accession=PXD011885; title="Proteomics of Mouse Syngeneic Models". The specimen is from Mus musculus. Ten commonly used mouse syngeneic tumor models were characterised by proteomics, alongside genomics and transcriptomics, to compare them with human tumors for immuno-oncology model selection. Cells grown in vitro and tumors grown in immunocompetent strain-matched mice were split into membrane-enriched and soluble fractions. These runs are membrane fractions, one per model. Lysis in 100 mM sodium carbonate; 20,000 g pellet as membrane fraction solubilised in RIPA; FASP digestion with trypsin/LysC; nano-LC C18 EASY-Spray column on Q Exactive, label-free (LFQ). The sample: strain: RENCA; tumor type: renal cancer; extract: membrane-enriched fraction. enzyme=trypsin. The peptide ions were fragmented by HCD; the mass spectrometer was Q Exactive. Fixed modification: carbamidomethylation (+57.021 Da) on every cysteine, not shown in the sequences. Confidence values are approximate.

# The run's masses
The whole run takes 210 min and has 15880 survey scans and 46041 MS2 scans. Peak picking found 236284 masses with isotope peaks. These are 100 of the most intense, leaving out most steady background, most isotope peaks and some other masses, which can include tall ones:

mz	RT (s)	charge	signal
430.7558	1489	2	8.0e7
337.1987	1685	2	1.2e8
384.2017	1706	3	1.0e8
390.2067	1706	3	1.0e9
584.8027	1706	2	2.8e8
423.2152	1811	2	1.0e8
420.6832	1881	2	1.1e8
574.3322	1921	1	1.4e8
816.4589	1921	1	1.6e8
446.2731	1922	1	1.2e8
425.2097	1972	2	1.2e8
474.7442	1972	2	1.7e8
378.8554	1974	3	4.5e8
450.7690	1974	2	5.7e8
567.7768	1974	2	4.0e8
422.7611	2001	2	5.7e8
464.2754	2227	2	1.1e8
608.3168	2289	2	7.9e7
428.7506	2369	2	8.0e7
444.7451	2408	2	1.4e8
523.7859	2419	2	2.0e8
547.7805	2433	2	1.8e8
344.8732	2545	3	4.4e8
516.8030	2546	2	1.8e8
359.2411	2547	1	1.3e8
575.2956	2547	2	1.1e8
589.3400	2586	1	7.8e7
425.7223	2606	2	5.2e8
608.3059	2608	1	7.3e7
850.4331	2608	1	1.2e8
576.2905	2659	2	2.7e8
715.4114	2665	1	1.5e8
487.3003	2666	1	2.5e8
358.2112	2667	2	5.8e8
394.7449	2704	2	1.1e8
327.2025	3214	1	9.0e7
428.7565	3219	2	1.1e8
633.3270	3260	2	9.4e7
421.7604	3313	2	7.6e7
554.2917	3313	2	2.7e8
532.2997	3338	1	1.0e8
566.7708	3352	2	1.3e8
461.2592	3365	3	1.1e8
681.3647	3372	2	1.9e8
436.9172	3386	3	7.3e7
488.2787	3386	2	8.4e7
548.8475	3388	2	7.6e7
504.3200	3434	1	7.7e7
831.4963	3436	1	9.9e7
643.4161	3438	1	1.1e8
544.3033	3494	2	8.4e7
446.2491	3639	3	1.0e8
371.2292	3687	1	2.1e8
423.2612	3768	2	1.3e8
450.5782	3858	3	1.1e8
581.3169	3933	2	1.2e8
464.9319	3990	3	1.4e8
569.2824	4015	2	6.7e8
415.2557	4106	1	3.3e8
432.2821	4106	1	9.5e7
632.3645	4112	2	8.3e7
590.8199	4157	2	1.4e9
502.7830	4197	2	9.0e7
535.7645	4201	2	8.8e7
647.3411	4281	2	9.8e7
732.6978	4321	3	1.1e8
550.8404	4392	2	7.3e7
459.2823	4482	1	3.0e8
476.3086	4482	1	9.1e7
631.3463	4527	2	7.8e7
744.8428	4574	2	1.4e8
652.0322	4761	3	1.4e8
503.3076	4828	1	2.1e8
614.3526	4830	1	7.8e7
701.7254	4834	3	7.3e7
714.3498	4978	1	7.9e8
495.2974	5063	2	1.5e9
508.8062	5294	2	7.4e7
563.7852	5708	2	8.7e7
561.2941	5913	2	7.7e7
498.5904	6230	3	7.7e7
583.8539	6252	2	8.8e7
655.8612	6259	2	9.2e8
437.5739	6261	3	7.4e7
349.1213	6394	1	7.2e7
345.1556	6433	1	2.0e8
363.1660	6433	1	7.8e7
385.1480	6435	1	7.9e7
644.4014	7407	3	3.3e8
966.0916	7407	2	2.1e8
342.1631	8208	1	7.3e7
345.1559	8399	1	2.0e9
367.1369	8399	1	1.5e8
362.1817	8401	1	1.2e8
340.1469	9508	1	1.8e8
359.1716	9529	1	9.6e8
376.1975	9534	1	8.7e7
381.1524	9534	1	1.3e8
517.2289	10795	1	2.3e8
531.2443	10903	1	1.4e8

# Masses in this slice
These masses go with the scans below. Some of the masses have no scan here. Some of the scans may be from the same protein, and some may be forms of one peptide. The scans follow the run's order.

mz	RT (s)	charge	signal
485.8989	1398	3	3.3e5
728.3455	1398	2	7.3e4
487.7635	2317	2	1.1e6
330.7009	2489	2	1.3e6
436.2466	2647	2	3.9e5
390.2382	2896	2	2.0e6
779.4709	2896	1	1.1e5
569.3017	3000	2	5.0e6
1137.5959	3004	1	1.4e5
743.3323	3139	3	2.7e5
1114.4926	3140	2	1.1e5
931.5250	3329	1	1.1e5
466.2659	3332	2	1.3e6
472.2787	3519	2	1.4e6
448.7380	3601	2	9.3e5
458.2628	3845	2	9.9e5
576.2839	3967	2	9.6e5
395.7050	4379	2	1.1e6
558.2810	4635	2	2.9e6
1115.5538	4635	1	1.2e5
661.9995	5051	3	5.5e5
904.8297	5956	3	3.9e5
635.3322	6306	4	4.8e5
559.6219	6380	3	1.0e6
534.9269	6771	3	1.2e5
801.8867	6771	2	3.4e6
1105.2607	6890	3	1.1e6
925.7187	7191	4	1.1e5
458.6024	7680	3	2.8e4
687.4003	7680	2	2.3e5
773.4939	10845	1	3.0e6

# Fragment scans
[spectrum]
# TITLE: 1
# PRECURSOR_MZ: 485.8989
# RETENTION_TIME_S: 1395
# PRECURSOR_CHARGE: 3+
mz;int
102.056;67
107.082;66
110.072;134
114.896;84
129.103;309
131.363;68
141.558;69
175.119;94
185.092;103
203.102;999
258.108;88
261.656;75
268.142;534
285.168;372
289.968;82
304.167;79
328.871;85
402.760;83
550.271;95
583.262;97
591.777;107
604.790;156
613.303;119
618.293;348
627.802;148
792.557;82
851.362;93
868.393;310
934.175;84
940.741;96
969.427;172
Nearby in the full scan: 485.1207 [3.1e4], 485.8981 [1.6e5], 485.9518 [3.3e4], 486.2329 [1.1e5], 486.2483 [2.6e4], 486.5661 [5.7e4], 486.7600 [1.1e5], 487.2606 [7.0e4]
Identified fragments: 203.102 is y(2), 285.168 is b(2), 868.393 is b(8), 591.777 is b(11)(2+), 185.092 is y(2)-H2O, 268.142 is b(2)-NH3, 550.271 is b(5)-NH3, 851.362 is b(8)-NH3, 583.262 is b(11)-NH3(2+), 618.293 is b(12)-H2O(2+), 258.108 is int QE, 102.056 is immonium E
Proposed peptide: QRPGQEGDKGEAPS
Reliability: high, 90%
Alternative assignments: none
Source protein: Protoheme IX farnesyltransferase, mitochondrial (Cox10, Q8CFY5)

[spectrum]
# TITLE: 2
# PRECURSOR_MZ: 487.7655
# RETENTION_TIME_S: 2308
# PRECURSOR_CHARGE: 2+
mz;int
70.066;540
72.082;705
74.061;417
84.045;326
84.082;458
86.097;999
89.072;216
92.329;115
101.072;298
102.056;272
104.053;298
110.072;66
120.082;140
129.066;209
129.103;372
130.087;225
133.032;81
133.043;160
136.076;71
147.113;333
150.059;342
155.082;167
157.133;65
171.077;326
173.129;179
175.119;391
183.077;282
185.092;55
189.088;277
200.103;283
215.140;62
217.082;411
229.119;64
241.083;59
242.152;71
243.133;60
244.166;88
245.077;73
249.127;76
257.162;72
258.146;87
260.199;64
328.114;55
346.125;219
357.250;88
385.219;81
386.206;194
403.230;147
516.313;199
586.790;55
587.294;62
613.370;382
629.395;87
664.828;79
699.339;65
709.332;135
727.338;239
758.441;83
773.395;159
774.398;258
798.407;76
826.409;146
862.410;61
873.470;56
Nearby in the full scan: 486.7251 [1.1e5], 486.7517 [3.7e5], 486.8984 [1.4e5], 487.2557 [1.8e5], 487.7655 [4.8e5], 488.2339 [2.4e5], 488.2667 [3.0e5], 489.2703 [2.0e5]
Identified fragments: 147.113 is y(1), 403.230 is y(3), 516.313 is y(4), 629.395 is y(5), 758.441 is y(6), 873.470 is y(7), 217.082 is b(2), 346.125 is b(3), 129.103 is y(1)-H2O, 130.087 is y(1)-NH3, 257.162 is y(2)-H2O, 258.146 is y(2)-NH3, 385.219 is y(3)-H2O, 386.206 is y(3)-NH3, 328.114 is b(3)-H2O, 74.061 is a(1), 189.088 is a(2), 84.045 is immonium E-H2O, 84.082 is immonium K-NH3, 86.097 is immonium L/I, 101.072 is immonium Q, 102.056 is immonium E
Proposed peptide: TDELIQQK
Reliability: very high, 99%
Alternative assignments: none
Source protein: ATP-binding cassette sub-family C member 4 (Abcc4, E9Q236)

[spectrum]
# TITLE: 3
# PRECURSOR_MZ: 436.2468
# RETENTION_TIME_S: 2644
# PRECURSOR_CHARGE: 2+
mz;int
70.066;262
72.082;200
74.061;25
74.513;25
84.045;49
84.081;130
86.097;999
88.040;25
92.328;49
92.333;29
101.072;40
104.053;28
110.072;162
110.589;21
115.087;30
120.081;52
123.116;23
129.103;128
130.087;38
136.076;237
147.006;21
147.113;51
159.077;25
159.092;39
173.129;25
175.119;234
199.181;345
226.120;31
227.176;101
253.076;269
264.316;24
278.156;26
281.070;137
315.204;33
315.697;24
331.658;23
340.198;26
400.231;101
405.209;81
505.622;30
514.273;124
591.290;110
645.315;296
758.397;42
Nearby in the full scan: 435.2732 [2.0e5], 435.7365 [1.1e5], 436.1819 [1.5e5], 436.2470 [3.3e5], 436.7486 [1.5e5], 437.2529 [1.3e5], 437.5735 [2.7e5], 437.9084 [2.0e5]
Identified fragments: 175.119 is y(1), 400.231 is y(3), 514.273 is y(4), 645.315 is y(5), 758.397 is y(6), 227.176 is b(2), 199.181 is a(2), 226.120 is int PQ, 70.066 is immonium P, 84.045 is immonium Q-NH3, 86.097 is immonium L/I, 101.072 is immonium Q, 104.053 is immonium M
Proposed peptide: ILMNPQR
Reliability: very high, 99%
Alternative assignments: none
Source protein: Elongation factor G, mitochondrial (Gfm1, Q8K0D5)

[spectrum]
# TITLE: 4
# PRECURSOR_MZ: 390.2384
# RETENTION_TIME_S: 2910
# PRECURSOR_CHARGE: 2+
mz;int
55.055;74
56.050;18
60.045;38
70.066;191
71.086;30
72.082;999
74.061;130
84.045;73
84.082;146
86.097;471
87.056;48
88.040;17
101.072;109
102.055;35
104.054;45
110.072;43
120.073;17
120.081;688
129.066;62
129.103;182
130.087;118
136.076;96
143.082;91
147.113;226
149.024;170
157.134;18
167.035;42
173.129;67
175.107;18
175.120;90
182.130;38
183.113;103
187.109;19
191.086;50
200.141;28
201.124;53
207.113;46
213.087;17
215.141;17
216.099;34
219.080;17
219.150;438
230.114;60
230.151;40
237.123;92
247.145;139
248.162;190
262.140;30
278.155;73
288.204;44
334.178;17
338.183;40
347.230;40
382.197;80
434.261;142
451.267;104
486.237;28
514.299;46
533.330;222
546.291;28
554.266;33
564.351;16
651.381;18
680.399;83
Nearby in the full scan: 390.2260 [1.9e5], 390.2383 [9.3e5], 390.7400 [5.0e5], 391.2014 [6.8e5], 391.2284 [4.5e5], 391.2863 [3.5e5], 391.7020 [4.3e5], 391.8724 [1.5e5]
Identified fragments: 147.113 is y(1), 248.162 is y(2), 347.230 is y(3), 434.261 is y(4), 533.330 is y(5), 680.399 is y(6), 247.145 is b(2), 129.103 is y(1)-H2O, 130.087 is y(1)-NH3, 230.151 is y(2)-H2O, 514.299 is b(5)-H2O, 219.150 is a(2), 173.129 is int VT-CO, 183.113 is int VT-H2O, 187.109 is int VS, 201.124 is int VT, 334.178 is int FVS, 60.045 is immonium S, 72.082 is immonium V, 74.061 is immonium T, 84.082 is immonium K-NH3, 120.081 is immonium F
Proposed peptide: VFVSVTK
Reliability: very high, 99%
Alternative assignments: none
Source protein: Ceramide synthase 5 (Cers5, Q9D6K9)

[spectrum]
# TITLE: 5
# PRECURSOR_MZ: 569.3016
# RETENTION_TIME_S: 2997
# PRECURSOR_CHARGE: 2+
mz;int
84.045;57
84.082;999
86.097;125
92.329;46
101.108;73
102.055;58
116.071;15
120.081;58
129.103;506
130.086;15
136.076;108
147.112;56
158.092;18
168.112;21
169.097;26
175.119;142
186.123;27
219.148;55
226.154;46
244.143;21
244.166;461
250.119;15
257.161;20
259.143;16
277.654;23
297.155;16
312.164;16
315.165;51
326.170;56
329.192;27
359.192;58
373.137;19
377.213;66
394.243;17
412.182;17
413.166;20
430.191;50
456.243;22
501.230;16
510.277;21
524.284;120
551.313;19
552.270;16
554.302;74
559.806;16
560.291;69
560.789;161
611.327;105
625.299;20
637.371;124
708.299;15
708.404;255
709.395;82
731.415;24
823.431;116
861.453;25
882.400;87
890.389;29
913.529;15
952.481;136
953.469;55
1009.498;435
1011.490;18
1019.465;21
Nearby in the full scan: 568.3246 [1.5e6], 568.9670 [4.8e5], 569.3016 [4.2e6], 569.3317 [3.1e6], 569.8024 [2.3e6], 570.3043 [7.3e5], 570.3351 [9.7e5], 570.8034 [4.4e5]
Identified fragments: 175.119 is y(1), 377.213 is y(3), 524.284 is y(4), 637.371 is y(5), 708.404 is y(6), 823.431 is y(7), 952.481 is y(8), 1009.498 is y(9), 186.123 is b(2), 315.165 is b(3), 430.191 is b(4), 501.230 is b(5), 158.092 is y(1)-NH3, 259.143 is y(2)-NH3, 168.112 is b(2)-H2O, 169.097 is b(2)-NH3, 297.155 is b(3)-H2O, 412.182 is b(4)-H2O, 413.166 is b(4)-NH3, 101.108 is a(1), 560.291 is p-H2O(2+), 560.789 is p-NH3(2+), 373.137 is int GEDA, 84.045 is immonium E-H2O, 84.082 is immonium K-NH3, 86.097 is immonium L/I, 102.055 is immonium E, 120.081 is immonium F
Proposed peptide: KGEDALFTTR
Reliability: very high, 99%
Alternative assignments: none
Source protein: Translocation protein SEC62 (Sec62, Q8BU14)

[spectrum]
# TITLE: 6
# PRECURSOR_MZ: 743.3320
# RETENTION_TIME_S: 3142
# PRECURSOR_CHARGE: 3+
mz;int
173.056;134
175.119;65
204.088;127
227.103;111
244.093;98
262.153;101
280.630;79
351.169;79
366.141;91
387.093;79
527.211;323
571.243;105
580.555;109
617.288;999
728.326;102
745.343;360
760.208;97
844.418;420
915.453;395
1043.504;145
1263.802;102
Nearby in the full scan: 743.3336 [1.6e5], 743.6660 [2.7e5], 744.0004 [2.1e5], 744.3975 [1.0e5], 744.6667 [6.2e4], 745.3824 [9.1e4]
Identified fragments: 175.119 is y(1), 262.153 is y(2), 617.288 is y(5), 745.343 is y(6), 844.418 is y(7), 915.453 is y(8), 1043.504 is y(9), 173.056 is b(2), 244.093 is b(3), 527.211 is b(6), 728.326 is y(6)-NH3, 227.103 is int PE
Proposed peptide: DGAPEGQDAENTQAVQPEESR
Reliability: very high, 99%
Alternative assignments: none
Source protein: ATP-binding cassette sub-family C member 4 (Abcc4, E9Q236)

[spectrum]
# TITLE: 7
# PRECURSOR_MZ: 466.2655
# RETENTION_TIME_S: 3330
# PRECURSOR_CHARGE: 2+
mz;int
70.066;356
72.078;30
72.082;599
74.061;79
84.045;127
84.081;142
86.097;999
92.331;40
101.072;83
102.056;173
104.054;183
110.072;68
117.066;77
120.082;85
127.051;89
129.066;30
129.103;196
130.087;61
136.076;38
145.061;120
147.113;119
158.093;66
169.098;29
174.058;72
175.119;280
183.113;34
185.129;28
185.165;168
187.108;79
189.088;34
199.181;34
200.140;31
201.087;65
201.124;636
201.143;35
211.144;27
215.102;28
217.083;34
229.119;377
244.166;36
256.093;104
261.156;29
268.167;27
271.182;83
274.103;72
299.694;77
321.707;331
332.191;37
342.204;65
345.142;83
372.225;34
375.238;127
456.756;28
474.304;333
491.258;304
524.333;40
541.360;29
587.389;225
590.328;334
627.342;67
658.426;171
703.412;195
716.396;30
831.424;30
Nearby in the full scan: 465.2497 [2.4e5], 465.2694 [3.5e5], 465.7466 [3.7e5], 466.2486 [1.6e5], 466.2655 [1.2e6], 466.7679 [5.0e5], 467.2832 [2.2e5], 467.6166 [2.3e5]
Identified fragments: 175.119 is y(1), 375.238 is y(3), 474.304 is y(4), 587.389 is y(5), 658.426 is y(6), 145.061 is b(2), 274.103 is b(3), 345.142 is b(4), 158.093 is y(1)-NH3, 127.051 is b(2)-H2O, 256.093 is b(3)-H2O, 117.066 is a(2), 72.082 is immonium V, 84.045 is immonium E-H2O, 86.097 is immonium L/I, 102.056 is immonium E
Proposed peptide: GSEAIVSIR
Reliability: very high, 99%
Alternative assignments: none
Source protein: ATP-binding cassette sub-family C member 4 (Abcc4, E9Q236)

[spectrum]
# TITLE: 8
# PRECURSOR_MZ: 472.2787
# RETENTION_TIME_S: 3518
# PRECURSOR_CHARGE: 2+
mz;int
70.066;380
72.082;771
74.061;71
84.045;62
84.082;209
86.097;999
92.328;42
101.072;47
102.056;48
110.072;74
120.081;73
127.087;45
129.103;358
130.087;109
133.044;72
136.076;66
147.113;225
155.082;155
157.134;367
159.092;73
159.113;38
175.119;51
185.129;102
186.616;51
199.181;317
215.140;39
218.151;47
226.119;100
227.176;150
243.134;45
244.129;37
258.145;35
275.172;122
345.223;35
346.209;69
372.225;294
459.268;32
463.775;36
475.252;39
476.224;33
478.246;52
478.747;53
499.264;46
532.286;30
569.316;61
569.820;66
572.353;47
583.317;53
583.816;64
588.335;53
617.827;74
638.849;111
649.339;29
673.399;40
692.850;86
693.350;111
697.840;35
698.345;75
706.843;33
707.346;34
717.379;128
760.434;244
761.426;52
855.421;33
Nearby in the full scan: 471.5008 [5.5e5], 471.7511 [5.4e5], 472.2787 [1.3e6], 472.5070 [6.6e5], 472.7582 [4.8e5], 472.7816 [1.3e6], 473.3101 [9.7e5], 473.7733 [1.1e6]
Identified fragments: 147.113 is y(1), 275.172 is y(2), 346.209 is y(3), 475.252 is y(4), 588.335 is y(5), 717.379 is y(6), 227.176 is b(2), 129.103 is y(1)-H2O, 130.087 is y(1)-NH3, 258.145 is y(2)-NH3, 199.181 is a(2), 84.045 is immonium E-H2O, 84.082 is immonium K-NH3, 86.097 is immonium L/I, 101.072 is immonium Q, 102.056 is immonium E
Proposed peptide: LLELEAQK
Reliability: very high, 99%
Alternative assignments: none
Source protein: N-acetyllactosaminide beta-1,3-N-acetylglucosaminyltransferase 3 (B3gnt3, Q5JCS9)

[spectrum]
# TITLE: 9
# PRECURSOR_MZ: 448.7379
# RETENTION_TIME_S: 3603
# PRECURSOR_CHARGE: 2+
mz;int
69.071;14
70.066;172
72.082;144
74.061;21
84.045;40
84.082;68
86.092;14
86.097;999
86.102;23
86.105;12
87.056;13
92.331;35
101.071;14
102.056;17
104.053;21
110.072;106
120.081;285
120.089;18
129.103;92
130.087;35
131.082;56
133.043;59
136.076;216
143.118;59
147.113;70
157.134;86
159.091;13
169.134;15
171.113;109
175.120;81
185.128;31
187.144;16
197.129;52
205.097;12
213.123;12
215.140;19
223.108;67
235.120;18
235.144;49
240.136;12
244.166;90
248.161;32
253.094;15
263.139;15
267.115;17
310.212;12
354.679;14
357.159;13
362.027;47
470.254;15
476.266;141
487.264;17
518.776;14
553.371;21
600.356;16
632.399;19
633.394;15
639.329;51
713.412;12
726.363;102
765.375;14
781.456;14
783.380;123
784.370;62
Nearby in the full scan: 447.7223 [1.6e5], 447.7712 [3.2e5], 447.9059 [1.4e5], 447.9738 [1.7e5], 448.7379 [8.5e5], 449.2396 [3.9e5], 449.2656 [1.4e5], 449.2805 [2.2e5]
Identified fragments: 175.120 is y(1), 476.266 is y(4), 639.329 is y(5), 726.363 is y(6), 783.380 is y(7), 171.113 is b(2), 354.679 is y(6)-H2O(2+), 765.375 is y(7)-H2O, 240.136 is b(3)-H2O, 143.118 is a(2), 86.097 is immonium L/I, 104.053 is immonium M, 136.076 is immonium Y
Proposed peptide: LGSYGMIR
Reliability: very high, 99%
Alternative assignments: none
Source protein: NADH-ubiquinone oxidoreductase chain 4 (Mtnd4, P03911)

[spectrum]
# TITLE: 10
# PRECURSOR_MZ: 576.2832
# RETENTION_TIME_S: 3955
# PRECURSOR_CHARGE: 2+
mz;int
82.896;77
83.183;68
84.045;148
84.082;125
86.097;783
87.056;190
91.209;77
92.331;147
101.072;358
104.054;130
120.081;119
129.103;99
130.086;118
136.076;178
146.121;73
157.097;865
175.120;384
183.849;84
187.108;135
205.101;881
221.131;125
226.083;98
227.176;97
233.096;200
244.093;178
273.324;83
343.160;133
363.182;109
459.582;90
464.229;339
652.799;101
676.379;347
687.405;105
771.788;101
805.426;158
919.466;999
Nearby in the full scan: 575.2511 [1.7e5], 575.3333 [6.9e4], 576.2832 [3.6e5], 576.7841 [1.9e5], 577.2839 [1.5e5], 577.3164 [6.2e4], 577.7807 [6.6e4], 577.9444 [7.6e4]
Identified fragments: 175.120 is y(1), 363.182 is y(3), 464.229 is y(4), 676.379 is y(6), 805.426 is y(7), 919.466 is y(8), 233.096 is b(2), 205.101 is a(2), 226.083 is int NE-H2O, 244.093 is int NE, 343.160 is int NEV, 84.045 is immonium E-H2O, 86.097 is immonium L/I, 87.056 is immonium N, 104.054 is immonium M
Proposed peptide: TMNEVITGMR
Reliability: very high, 99%
Alternative assignments: none
Source protein: ATP-binding cassette sub-family C member 4 (Abcc4, E9Q236)

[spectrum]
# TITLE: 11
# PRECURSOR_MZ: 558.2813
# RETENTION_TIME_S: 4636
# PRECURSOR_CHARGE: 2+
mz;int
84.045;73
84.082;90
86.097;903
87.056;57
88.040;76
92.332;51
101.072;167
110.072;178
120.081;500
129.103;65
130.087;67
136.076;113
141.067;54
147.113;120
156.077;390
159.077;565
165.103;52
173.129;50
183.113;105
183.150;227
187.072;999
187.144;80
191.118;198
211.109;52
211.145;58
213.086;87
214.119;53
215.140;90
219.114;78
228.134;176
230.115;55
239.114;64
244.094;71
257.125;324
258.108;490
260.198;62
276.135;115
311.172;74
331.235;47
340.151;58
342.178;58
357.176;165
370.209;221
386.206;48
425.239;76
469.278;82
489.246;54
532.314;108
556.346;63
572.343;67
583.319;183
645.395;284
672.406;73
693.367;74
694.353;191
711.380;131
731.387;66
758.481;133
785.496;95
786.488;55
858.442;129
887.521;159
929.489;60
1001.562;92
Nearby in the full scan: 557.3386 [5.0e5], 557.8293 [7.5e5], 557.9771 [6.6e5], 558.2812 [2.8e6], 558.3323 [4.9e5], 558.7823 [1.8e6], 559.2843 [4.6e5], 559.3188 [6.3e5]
Identified fragments: 156.077 is y(1), 257.125 is y(2), 370.209 is y(3), 469.278 is y(4), 583.319 is y(5), 711.380 is y(6), 858.442 is y(7), 929.489 is y(8), 187.072 is b(2), 258.108 is b(3), 239.114 is y(2)-H2O, 693.367 is y(6)-H2O, 694.353 is y(6)-NH3, 88.040 is a(1), 159.077 is a(2), 230.115 is a(3), 187.144 is int LT-CO, 191.118 is int AF-CO, 214.119 is int NV, 215.140 is int LT, 219.114 is int AF, 276.135 is int FQ, 342.178 is int QNV, 489.246 is int FQNV, 84.045 is immonium Q-NH3, 86.097 is immonium L/I, 87.056 is immonium N, 101.072 is immonium Q, 110.072 is immonium H, 120.081 is immonium F
Proposed peptide: DAAFQNVLTH
Reliability: very high, 99%
Alternative assignments: none
Source protein: Outer mitochondrial transmembrane helix translocase (Atad1, Q9D5T0)

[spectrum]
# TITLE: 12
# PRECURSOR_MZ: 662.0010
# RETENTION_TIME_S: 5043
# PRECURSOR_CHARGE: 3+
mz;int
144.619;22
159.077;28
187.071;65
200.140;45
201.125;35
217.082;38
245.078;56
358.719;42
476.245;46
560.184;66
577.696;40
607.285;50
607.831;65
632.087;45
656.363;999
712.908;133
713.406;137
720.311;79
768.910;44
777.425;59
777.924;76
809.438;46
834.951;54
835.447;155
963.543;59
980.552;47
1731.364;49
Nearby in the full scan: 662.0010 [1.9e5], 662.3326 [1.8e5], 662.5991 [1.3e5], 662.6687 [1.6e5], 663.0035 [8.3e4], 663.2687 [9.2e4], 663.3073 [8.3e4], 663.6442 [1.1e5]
Identified fragments: 980.552 is y(9), 607.831 is y(11)(2+), 656.363 is y(12)(2+), 712.908 is y(13)(2+), 777.425 is y(14)(2+), 834.951 is y(15)(2+), 187.071 is b(2), 560.184 is b(5), 963.543 is y(9)-NH3, 768.910 is y(14)-NH3(2+), 159.077 is a(2), 201.125 is int LS, 217.082 is int DE-CO, 245.078 is int DE, 713.406 is y(13)(2+) isotope, 777.924 is y(14)(2+) isotope
Proposed peptide: ADEDELPSFPAPSRPLSR
Reliability: high, 90%
Alternative assignments: none
Source protein: Protoheme IX farnesyltransferase, mitochondrial (Cox10, Q8CFY5)

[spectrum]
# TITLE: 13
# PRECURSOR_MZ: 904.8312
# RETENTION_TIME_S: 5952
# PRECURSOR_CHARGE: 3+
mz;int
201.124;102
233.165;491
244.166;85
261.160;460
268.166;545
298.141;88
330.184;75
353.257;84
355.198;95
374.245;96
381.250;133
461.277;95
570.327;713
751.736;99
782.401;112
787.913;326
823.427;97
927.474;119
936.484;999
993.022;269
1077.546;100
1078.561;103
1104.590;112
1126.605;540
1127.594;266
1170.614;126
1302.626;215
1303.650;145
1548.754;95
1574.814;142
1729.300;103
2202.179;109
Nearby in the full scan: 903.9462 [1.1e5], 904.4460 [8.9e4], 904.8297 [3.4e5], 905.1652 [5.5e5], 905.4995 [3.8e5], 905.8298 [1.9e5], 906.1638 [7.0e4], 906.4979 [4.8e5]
Identified fragments: 244.166 is y(2), 570.327 is y(6), 782.401 is y(8), 1104.590 is y(11), 1574.814 is y(16), 787.913 is y(16)(2+), 823.427 is y(17)(2+), 936.484 is y(19)(2+), 993.022 is y(20)(2+), 1126.605 is y(23)(2+), 261.160 is b(2), 374.245 is b(3), 461.277 is b(4), 927.474 is y(19)-H2O(2+), 233.165 is a(2), 201.124 is int IS, 268.166 is int PGL, 298.141 is int PEA, 355.198 is int ISPG, 381.250 is int PGLL
Proposed peptide: LFISPGLLPEAPTQSGPPKPDPAGTPK
Reliability: high, 90%
Alternative assignments: none
Source protein: Protein GPR108 (Gpr108, Q91WD0)

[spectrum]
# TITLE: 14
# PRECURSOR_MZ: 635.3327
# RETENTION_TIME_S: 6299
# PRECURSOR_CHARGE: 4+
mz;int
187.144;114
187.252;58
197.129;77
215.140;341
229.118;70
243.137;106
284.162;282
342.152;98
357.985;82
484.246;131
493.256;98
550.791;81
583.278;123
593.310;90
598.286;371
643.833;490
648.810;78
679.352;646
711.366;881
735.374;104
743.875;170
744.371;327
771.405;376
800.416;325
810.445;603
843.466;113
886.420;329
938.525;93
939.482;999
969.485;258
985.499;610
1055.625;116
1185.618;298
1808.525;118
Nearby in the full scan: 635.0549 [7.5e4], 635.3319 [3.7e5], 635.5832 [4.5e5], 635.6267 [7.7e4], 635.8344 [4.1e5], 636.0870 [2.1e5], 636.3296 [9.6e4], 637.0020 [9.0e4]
Identified fragments: 771.405 is y(7), 886.420 is y(8), 985.499 is y(9), 493.256 is y(9)(2+), 1185.618 is y(11), 593.310 is y(11)(2+), 643.833 is y(12)(2+), 679.352 is y(13)(2+), 743.875 is y(14)(2+), 800.416 is y(15)(2+), 598.286 is b(5), 711.366 is b(6), 810.445 is b(7), 939.482 is b(8), 484.246 is y(9)-H2O(2+), 735.374 is y(14)-NH3(2+), 215.140 is int EL-CO, 229.118 is int VE, 243.137 is int EL, 583.278 is int PNEEL
Proposed peptide: KPNEELVELEATSIVDHSLDTAK
Reliability: very high, 99%
Alternative assignments: none
Source protein: Protoheme IX farnesyltransferase, mitochondrial (Cox10, Q8CFY5)

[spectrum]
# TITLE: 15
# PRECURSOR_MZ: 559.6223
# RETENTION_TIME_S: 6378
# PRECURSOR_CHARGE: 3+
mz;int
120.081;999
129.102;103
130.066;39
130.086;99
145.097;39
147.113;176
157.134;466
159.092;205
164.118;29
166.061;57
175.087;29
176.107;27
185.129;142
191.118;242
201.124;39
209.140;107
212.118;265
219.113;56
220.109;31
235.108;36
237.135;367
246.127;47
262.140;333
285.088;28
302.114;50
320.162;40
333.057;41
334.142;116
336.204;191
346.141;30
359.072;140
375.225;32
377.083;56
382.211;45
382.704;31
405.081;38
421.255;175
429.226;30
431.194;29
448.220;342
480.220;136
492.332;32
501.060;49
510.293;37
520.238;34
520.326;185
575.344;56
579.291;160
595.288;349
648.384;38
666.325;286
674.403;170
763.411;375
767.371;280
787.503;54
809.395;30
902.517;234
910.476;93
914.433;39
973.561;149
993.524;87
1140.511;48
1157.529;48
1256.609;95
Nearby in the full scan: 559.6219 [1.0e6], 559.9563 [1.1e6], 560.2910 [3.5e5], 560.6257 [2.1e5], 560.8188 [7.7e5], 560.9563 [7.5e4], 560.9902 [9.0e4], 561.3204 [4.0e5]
Identified fragments: 147.113 is y(1), 262.140 is y(2), 448.220 is y(3), 595.288 is y(4), 666.325 is y(5), 767.371 is y(6), 914.433 is y(7), 1157.529 is y(9), 185.129 is b(2), 421.255 is b(4), 520.326 is b(5), 648.384 is b(6), 763.411 is b(7), 382.211 is b(7)(2+), 910.476 is b(8), 129.102 is y(1)-H2O, 130.086 is y(1)-NH3, 431.194 is y(3)-NH3, 1140.511 is y(9)-NH3, 993.524 is b(9)-H2O, 157.134 is a(2), 492.332 is a(5), 191.118 is int AF-CO, 209.140 is int VH-CO, 219.113 is int AF, 237.135 is int VH, 302.114 is int WD, 320.162 is int FTA, 336.204 is int VHV, 480.220 is int HVQD, 120.081 is immonium F, 159.092 is immonium W
Proposed peptide: AIVHVQDFTAFWDK
Reliability: very high, 99%
Alternative assignments: none
Source protein: ATP-binding cassette sub-family C member 4 (Abcc4, E9Q236)

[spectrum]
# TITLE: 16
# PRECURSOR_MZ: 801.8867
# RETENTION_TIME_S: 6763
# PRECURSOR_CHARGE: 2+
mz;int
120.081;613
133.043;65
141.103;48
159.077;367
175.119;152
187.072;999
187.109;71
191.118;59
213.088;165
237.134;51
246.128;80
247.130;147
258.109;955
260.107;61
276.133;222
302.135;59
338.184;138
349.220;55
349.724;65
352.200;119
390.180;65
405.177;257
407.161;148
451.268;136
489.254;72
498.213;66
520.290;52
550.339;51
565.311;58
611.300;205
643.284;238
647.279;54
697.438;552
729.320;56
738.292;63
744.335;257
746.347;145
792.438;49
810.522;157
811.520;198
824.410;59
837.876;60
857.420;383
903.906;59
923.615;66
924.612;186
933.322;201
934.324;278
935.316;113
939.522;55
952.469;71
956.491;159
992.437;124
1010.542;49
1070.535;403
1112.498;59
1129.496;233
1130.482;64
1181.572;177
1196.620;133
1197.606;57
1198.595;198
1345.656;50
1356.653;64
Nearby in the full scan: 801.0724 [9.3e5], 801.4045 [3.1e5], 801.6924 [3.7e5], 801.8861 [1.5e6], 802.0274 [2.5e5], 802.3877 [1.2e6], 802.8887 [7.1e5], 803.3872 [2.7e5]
Compared with scan 11, this peptide measures about 487.21 Da heavier. Recurring here: that scan's b(2) and b(3). Moved by the same mass: that scan's y(1) to 643.284 (y(5) here), y(2) to 744.335 (y(6) here), y(3) to 857.420 (y(7) here), y(4) to 956.491 (y(8) here), y(5) to 1070.535 (y(9) here).
Identified fragments: 247.130 is y(2), 407.161 is y(3), 643.284 is y(5), 744.335 is y(6), 857.420 is y(7), 956.491 is y(8), 1070.535 is y(9), 1198.595 is y(10), 1345.656 is y(11), 187.072 is b(2), 258.109 is b(3), 405.177 is b(4), 647.279 is b(6), 746.347 is b(7), 1196.620 is b(11), 1356.653 is b(12), 1181.572 is y(10)-NH3, 729.320 is b(7)-NH3, 159.077 is a(2), 237.134 is int HV, 260.107 is int VC, 276.133 is int FQ, 338.184 is int THV, 352.200 is int LTH, 390.180 is int FQN, 451.268 is int VLTH, 498.213 is int THVC, 120.081 is immonium F, 133.043 is immonium C(cam)
Proposed peptide: DAAFQNVLTHVCLD
Reliability: very high, 99%
Alternative assignments: none
Source protein: Outer mitochondrial transmembrane helix translocase (Atad1, Q9D5T0)

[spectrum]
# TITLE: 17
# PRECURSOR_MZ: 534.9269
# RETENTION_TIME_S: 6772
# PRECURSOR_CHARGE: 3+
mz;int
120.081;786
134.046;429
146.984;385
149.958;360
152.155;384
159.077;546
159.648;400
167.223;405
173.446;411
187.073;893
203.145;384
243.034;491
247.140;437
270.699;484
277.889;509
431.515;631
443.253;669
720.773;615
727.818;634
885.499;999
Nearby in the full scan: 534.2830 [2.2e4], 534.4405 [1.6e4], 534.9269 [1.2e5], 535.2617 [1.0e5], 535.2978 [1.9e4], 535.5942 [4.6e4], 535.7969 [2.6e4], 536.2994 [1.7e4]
Identified fragments: 134.046 is y(1), 187.073 is b(2), 159.077 is a(2), 120.081 is immonium F
Proposed peptide: DAAFQNVLTHVCLD
Reliability: low, 60%
Alternative assignments: none
Source protein: Outer mitochondrial transmembrane helix translocase (Atad1, Q9D5T0), if the peptide is right

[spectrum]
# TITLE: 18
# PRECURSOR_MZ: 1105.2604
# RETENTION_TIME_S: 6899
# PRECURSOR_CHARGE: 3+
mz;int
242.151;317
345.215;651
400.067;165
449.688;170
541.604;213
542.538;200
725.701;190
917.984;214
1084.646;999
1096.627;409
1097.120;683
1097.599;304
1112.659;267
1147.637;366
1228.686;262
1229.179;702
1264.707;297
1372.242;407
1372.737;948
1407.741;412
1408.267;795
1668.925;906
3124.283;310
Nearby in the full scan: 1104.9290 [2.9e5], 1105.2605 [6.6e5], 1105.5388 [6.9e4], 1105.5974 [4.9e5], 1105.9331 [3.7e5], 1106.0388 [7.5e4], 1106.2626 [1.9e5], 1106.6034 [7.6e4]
Identified fragments: -
Proposed peptide: unidentified

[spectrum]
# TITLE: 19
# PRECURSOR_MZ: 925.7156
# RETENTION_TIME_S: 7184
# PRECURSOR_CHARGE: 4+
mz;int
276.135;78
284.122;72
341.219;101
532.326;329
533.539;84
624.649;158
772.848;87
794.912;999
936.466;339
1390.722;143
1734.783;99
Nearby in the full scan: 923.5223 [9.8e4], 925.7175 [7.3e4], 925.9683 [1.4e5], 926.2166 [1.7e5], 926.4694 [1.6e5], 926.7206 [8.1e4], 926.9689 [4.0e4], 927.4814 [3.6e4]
Identified fragments: 532.326 is y(4), 794.912 is y(14)(2+), 936.466 is y(17)(2+), 624.649 is y(17)(3+), 341.219 is b(3), 1390.722 is b(12), 276.135 is int FQ, 284.122 is int PGE
Proposed peptide: LNLLQSHPQEVMYFQPGEPPGPVEDDHIPFLR
Reliability: low, 60%
Alternative assignments: none
Source protein: Glutaminyl-peptide cyclotransferase-like protein (Qpctl, Q8BH73), if the peptide is right

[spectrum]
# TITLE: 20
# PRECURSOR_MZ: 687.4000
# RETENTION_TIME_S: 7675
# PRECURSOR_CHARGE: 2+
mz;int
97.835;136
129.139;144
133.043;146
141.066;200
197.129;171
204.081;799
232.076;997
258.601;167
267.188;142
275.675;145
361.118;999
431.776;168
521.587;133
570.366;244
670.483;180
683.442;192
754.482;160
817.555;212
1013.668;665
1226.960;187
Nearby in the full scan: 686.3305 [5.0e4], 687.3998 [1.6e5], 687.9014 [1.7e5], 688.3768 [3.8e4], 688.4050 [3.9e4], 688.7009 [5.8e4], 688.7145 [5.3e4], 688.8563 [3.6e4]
Identified fragments: 670.483 is y(6), 817.555 is y(7), 1013.668 is y(9), 232.076 is b(2), 361.118 is b(3), 133.043 is a(1), 204.081 is a(2), 197.129 is int PV, 570.366 is int PVFLL
Proposed peptide: CAEPVFLLLAIK
Reliability: high, 90%
Alternative assignments: none
Source protein: N-acetyllactosaminide beta-1,3-N-acetylglucosaminyltransferase 3 (B3gnt3, Q5JCS9)

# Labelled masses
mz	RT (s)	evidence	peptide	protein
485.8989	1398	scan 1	QRPGQEGDKGEAPS	Cox10
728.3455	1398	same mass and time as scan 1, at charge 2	QRPGQEGDKGEAPS	Cox10
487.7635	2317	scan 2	TDELIQQK	Abcc4
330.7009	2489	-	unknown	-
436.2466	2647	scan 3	ILMNPQR	Gfm1
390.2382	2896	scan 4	VFVSVTK	Cers5
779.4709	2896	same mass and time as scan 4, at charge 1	VFVSVTK	Cers5
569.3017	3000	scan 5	KGEDALFTTR	Sec62
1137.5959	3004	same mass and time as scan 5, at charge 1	KGEDALFTTR	Sec62
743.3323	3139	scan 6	DGAPEGQDAENTQAVQPEESR	Abcc4
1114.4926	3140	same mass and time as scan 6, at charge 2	DGAPEGQDAENTQAVQPEESR	Abcc4
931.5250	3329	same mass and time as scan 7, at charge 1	GSEAIVSIR	Abcc4
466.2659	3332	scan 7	GSEAIVSIR	Abcc4
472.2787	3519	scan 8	LLELEAQK	B3gnt3
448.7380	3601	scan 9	LGSYGMIR	Mtnd4
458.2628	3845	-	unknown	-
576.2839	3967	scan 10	TMNEVITGMR	Abcc4
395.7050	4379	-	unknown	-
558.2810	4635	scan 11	DAAFQNVLTH	Atad1
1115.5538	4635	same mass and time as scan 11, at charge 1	DAAFQNVLTH	Atad1
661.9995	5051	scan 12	ADEDELPSFPAPSRPLSR	Cox10
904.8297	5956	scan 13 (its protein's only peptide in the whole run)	LFISPGLLPEAPTQSGPPKPDPAGTPK	Gpr108 (rests on one peptide)
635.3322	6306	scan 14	KPNEELVELEATSIVDHSLDTAK	Cox10
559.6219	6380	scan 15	AIVHVQDFTAFWDK	Abcc4
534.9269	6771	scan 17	DAAFQNVLTHVCLD (uncertain)	Atad1, if the peptide is right
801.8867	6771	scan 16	DAAFQNVLTHVCLD	Atad1
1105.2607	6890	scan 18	unknown	-
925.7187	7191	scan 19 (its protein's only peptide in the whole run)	LNLLQSHPQEVMYFQPGEPPGPVEDDHIPFLR (uncertain)	Qpctl, if the peptide is right (rests on one peptide)
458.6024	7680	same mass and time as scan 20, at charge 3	CAEPVFLLLAIK	B3gnt3
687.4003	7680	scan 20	CAEPVFLLLAIK	B3gnt3
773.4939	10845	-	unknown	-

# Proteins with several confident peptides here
- Scans 1, 12 and 14: 3 peptides of Protoheme IX farnesyltransferase, mitochondrial (Cox10, Q8CFY5). These scans cover residues 94-134 and 430-443 of its 443 residues.
- Scans 2, 6, 7, 10 and 15: 5 peptides of ATP-binding cassette sub-family C member 4 (Abcc4, E9Q236). These scans cover residues 275-284, 376-384, 408-421, 671-691 and 1211-1218 of its 1325 residues.
- Scans 8 and 20: 2 peptides of N-acetyllactosaminide beta-1,3-N-acetylglucosaminyltransferase 3 (B3gnt3, Q5JCS9). These scans cover residues 103-114 and 162-169 of its 372 residues.
- Scans 11 and 16: 2 peptides of Outer mitochondrial transmembrane helix translocase (Atad1, Q9D5T0). These scans cover residues 348-361 of its 361 residues. Scan 17 may belong here too.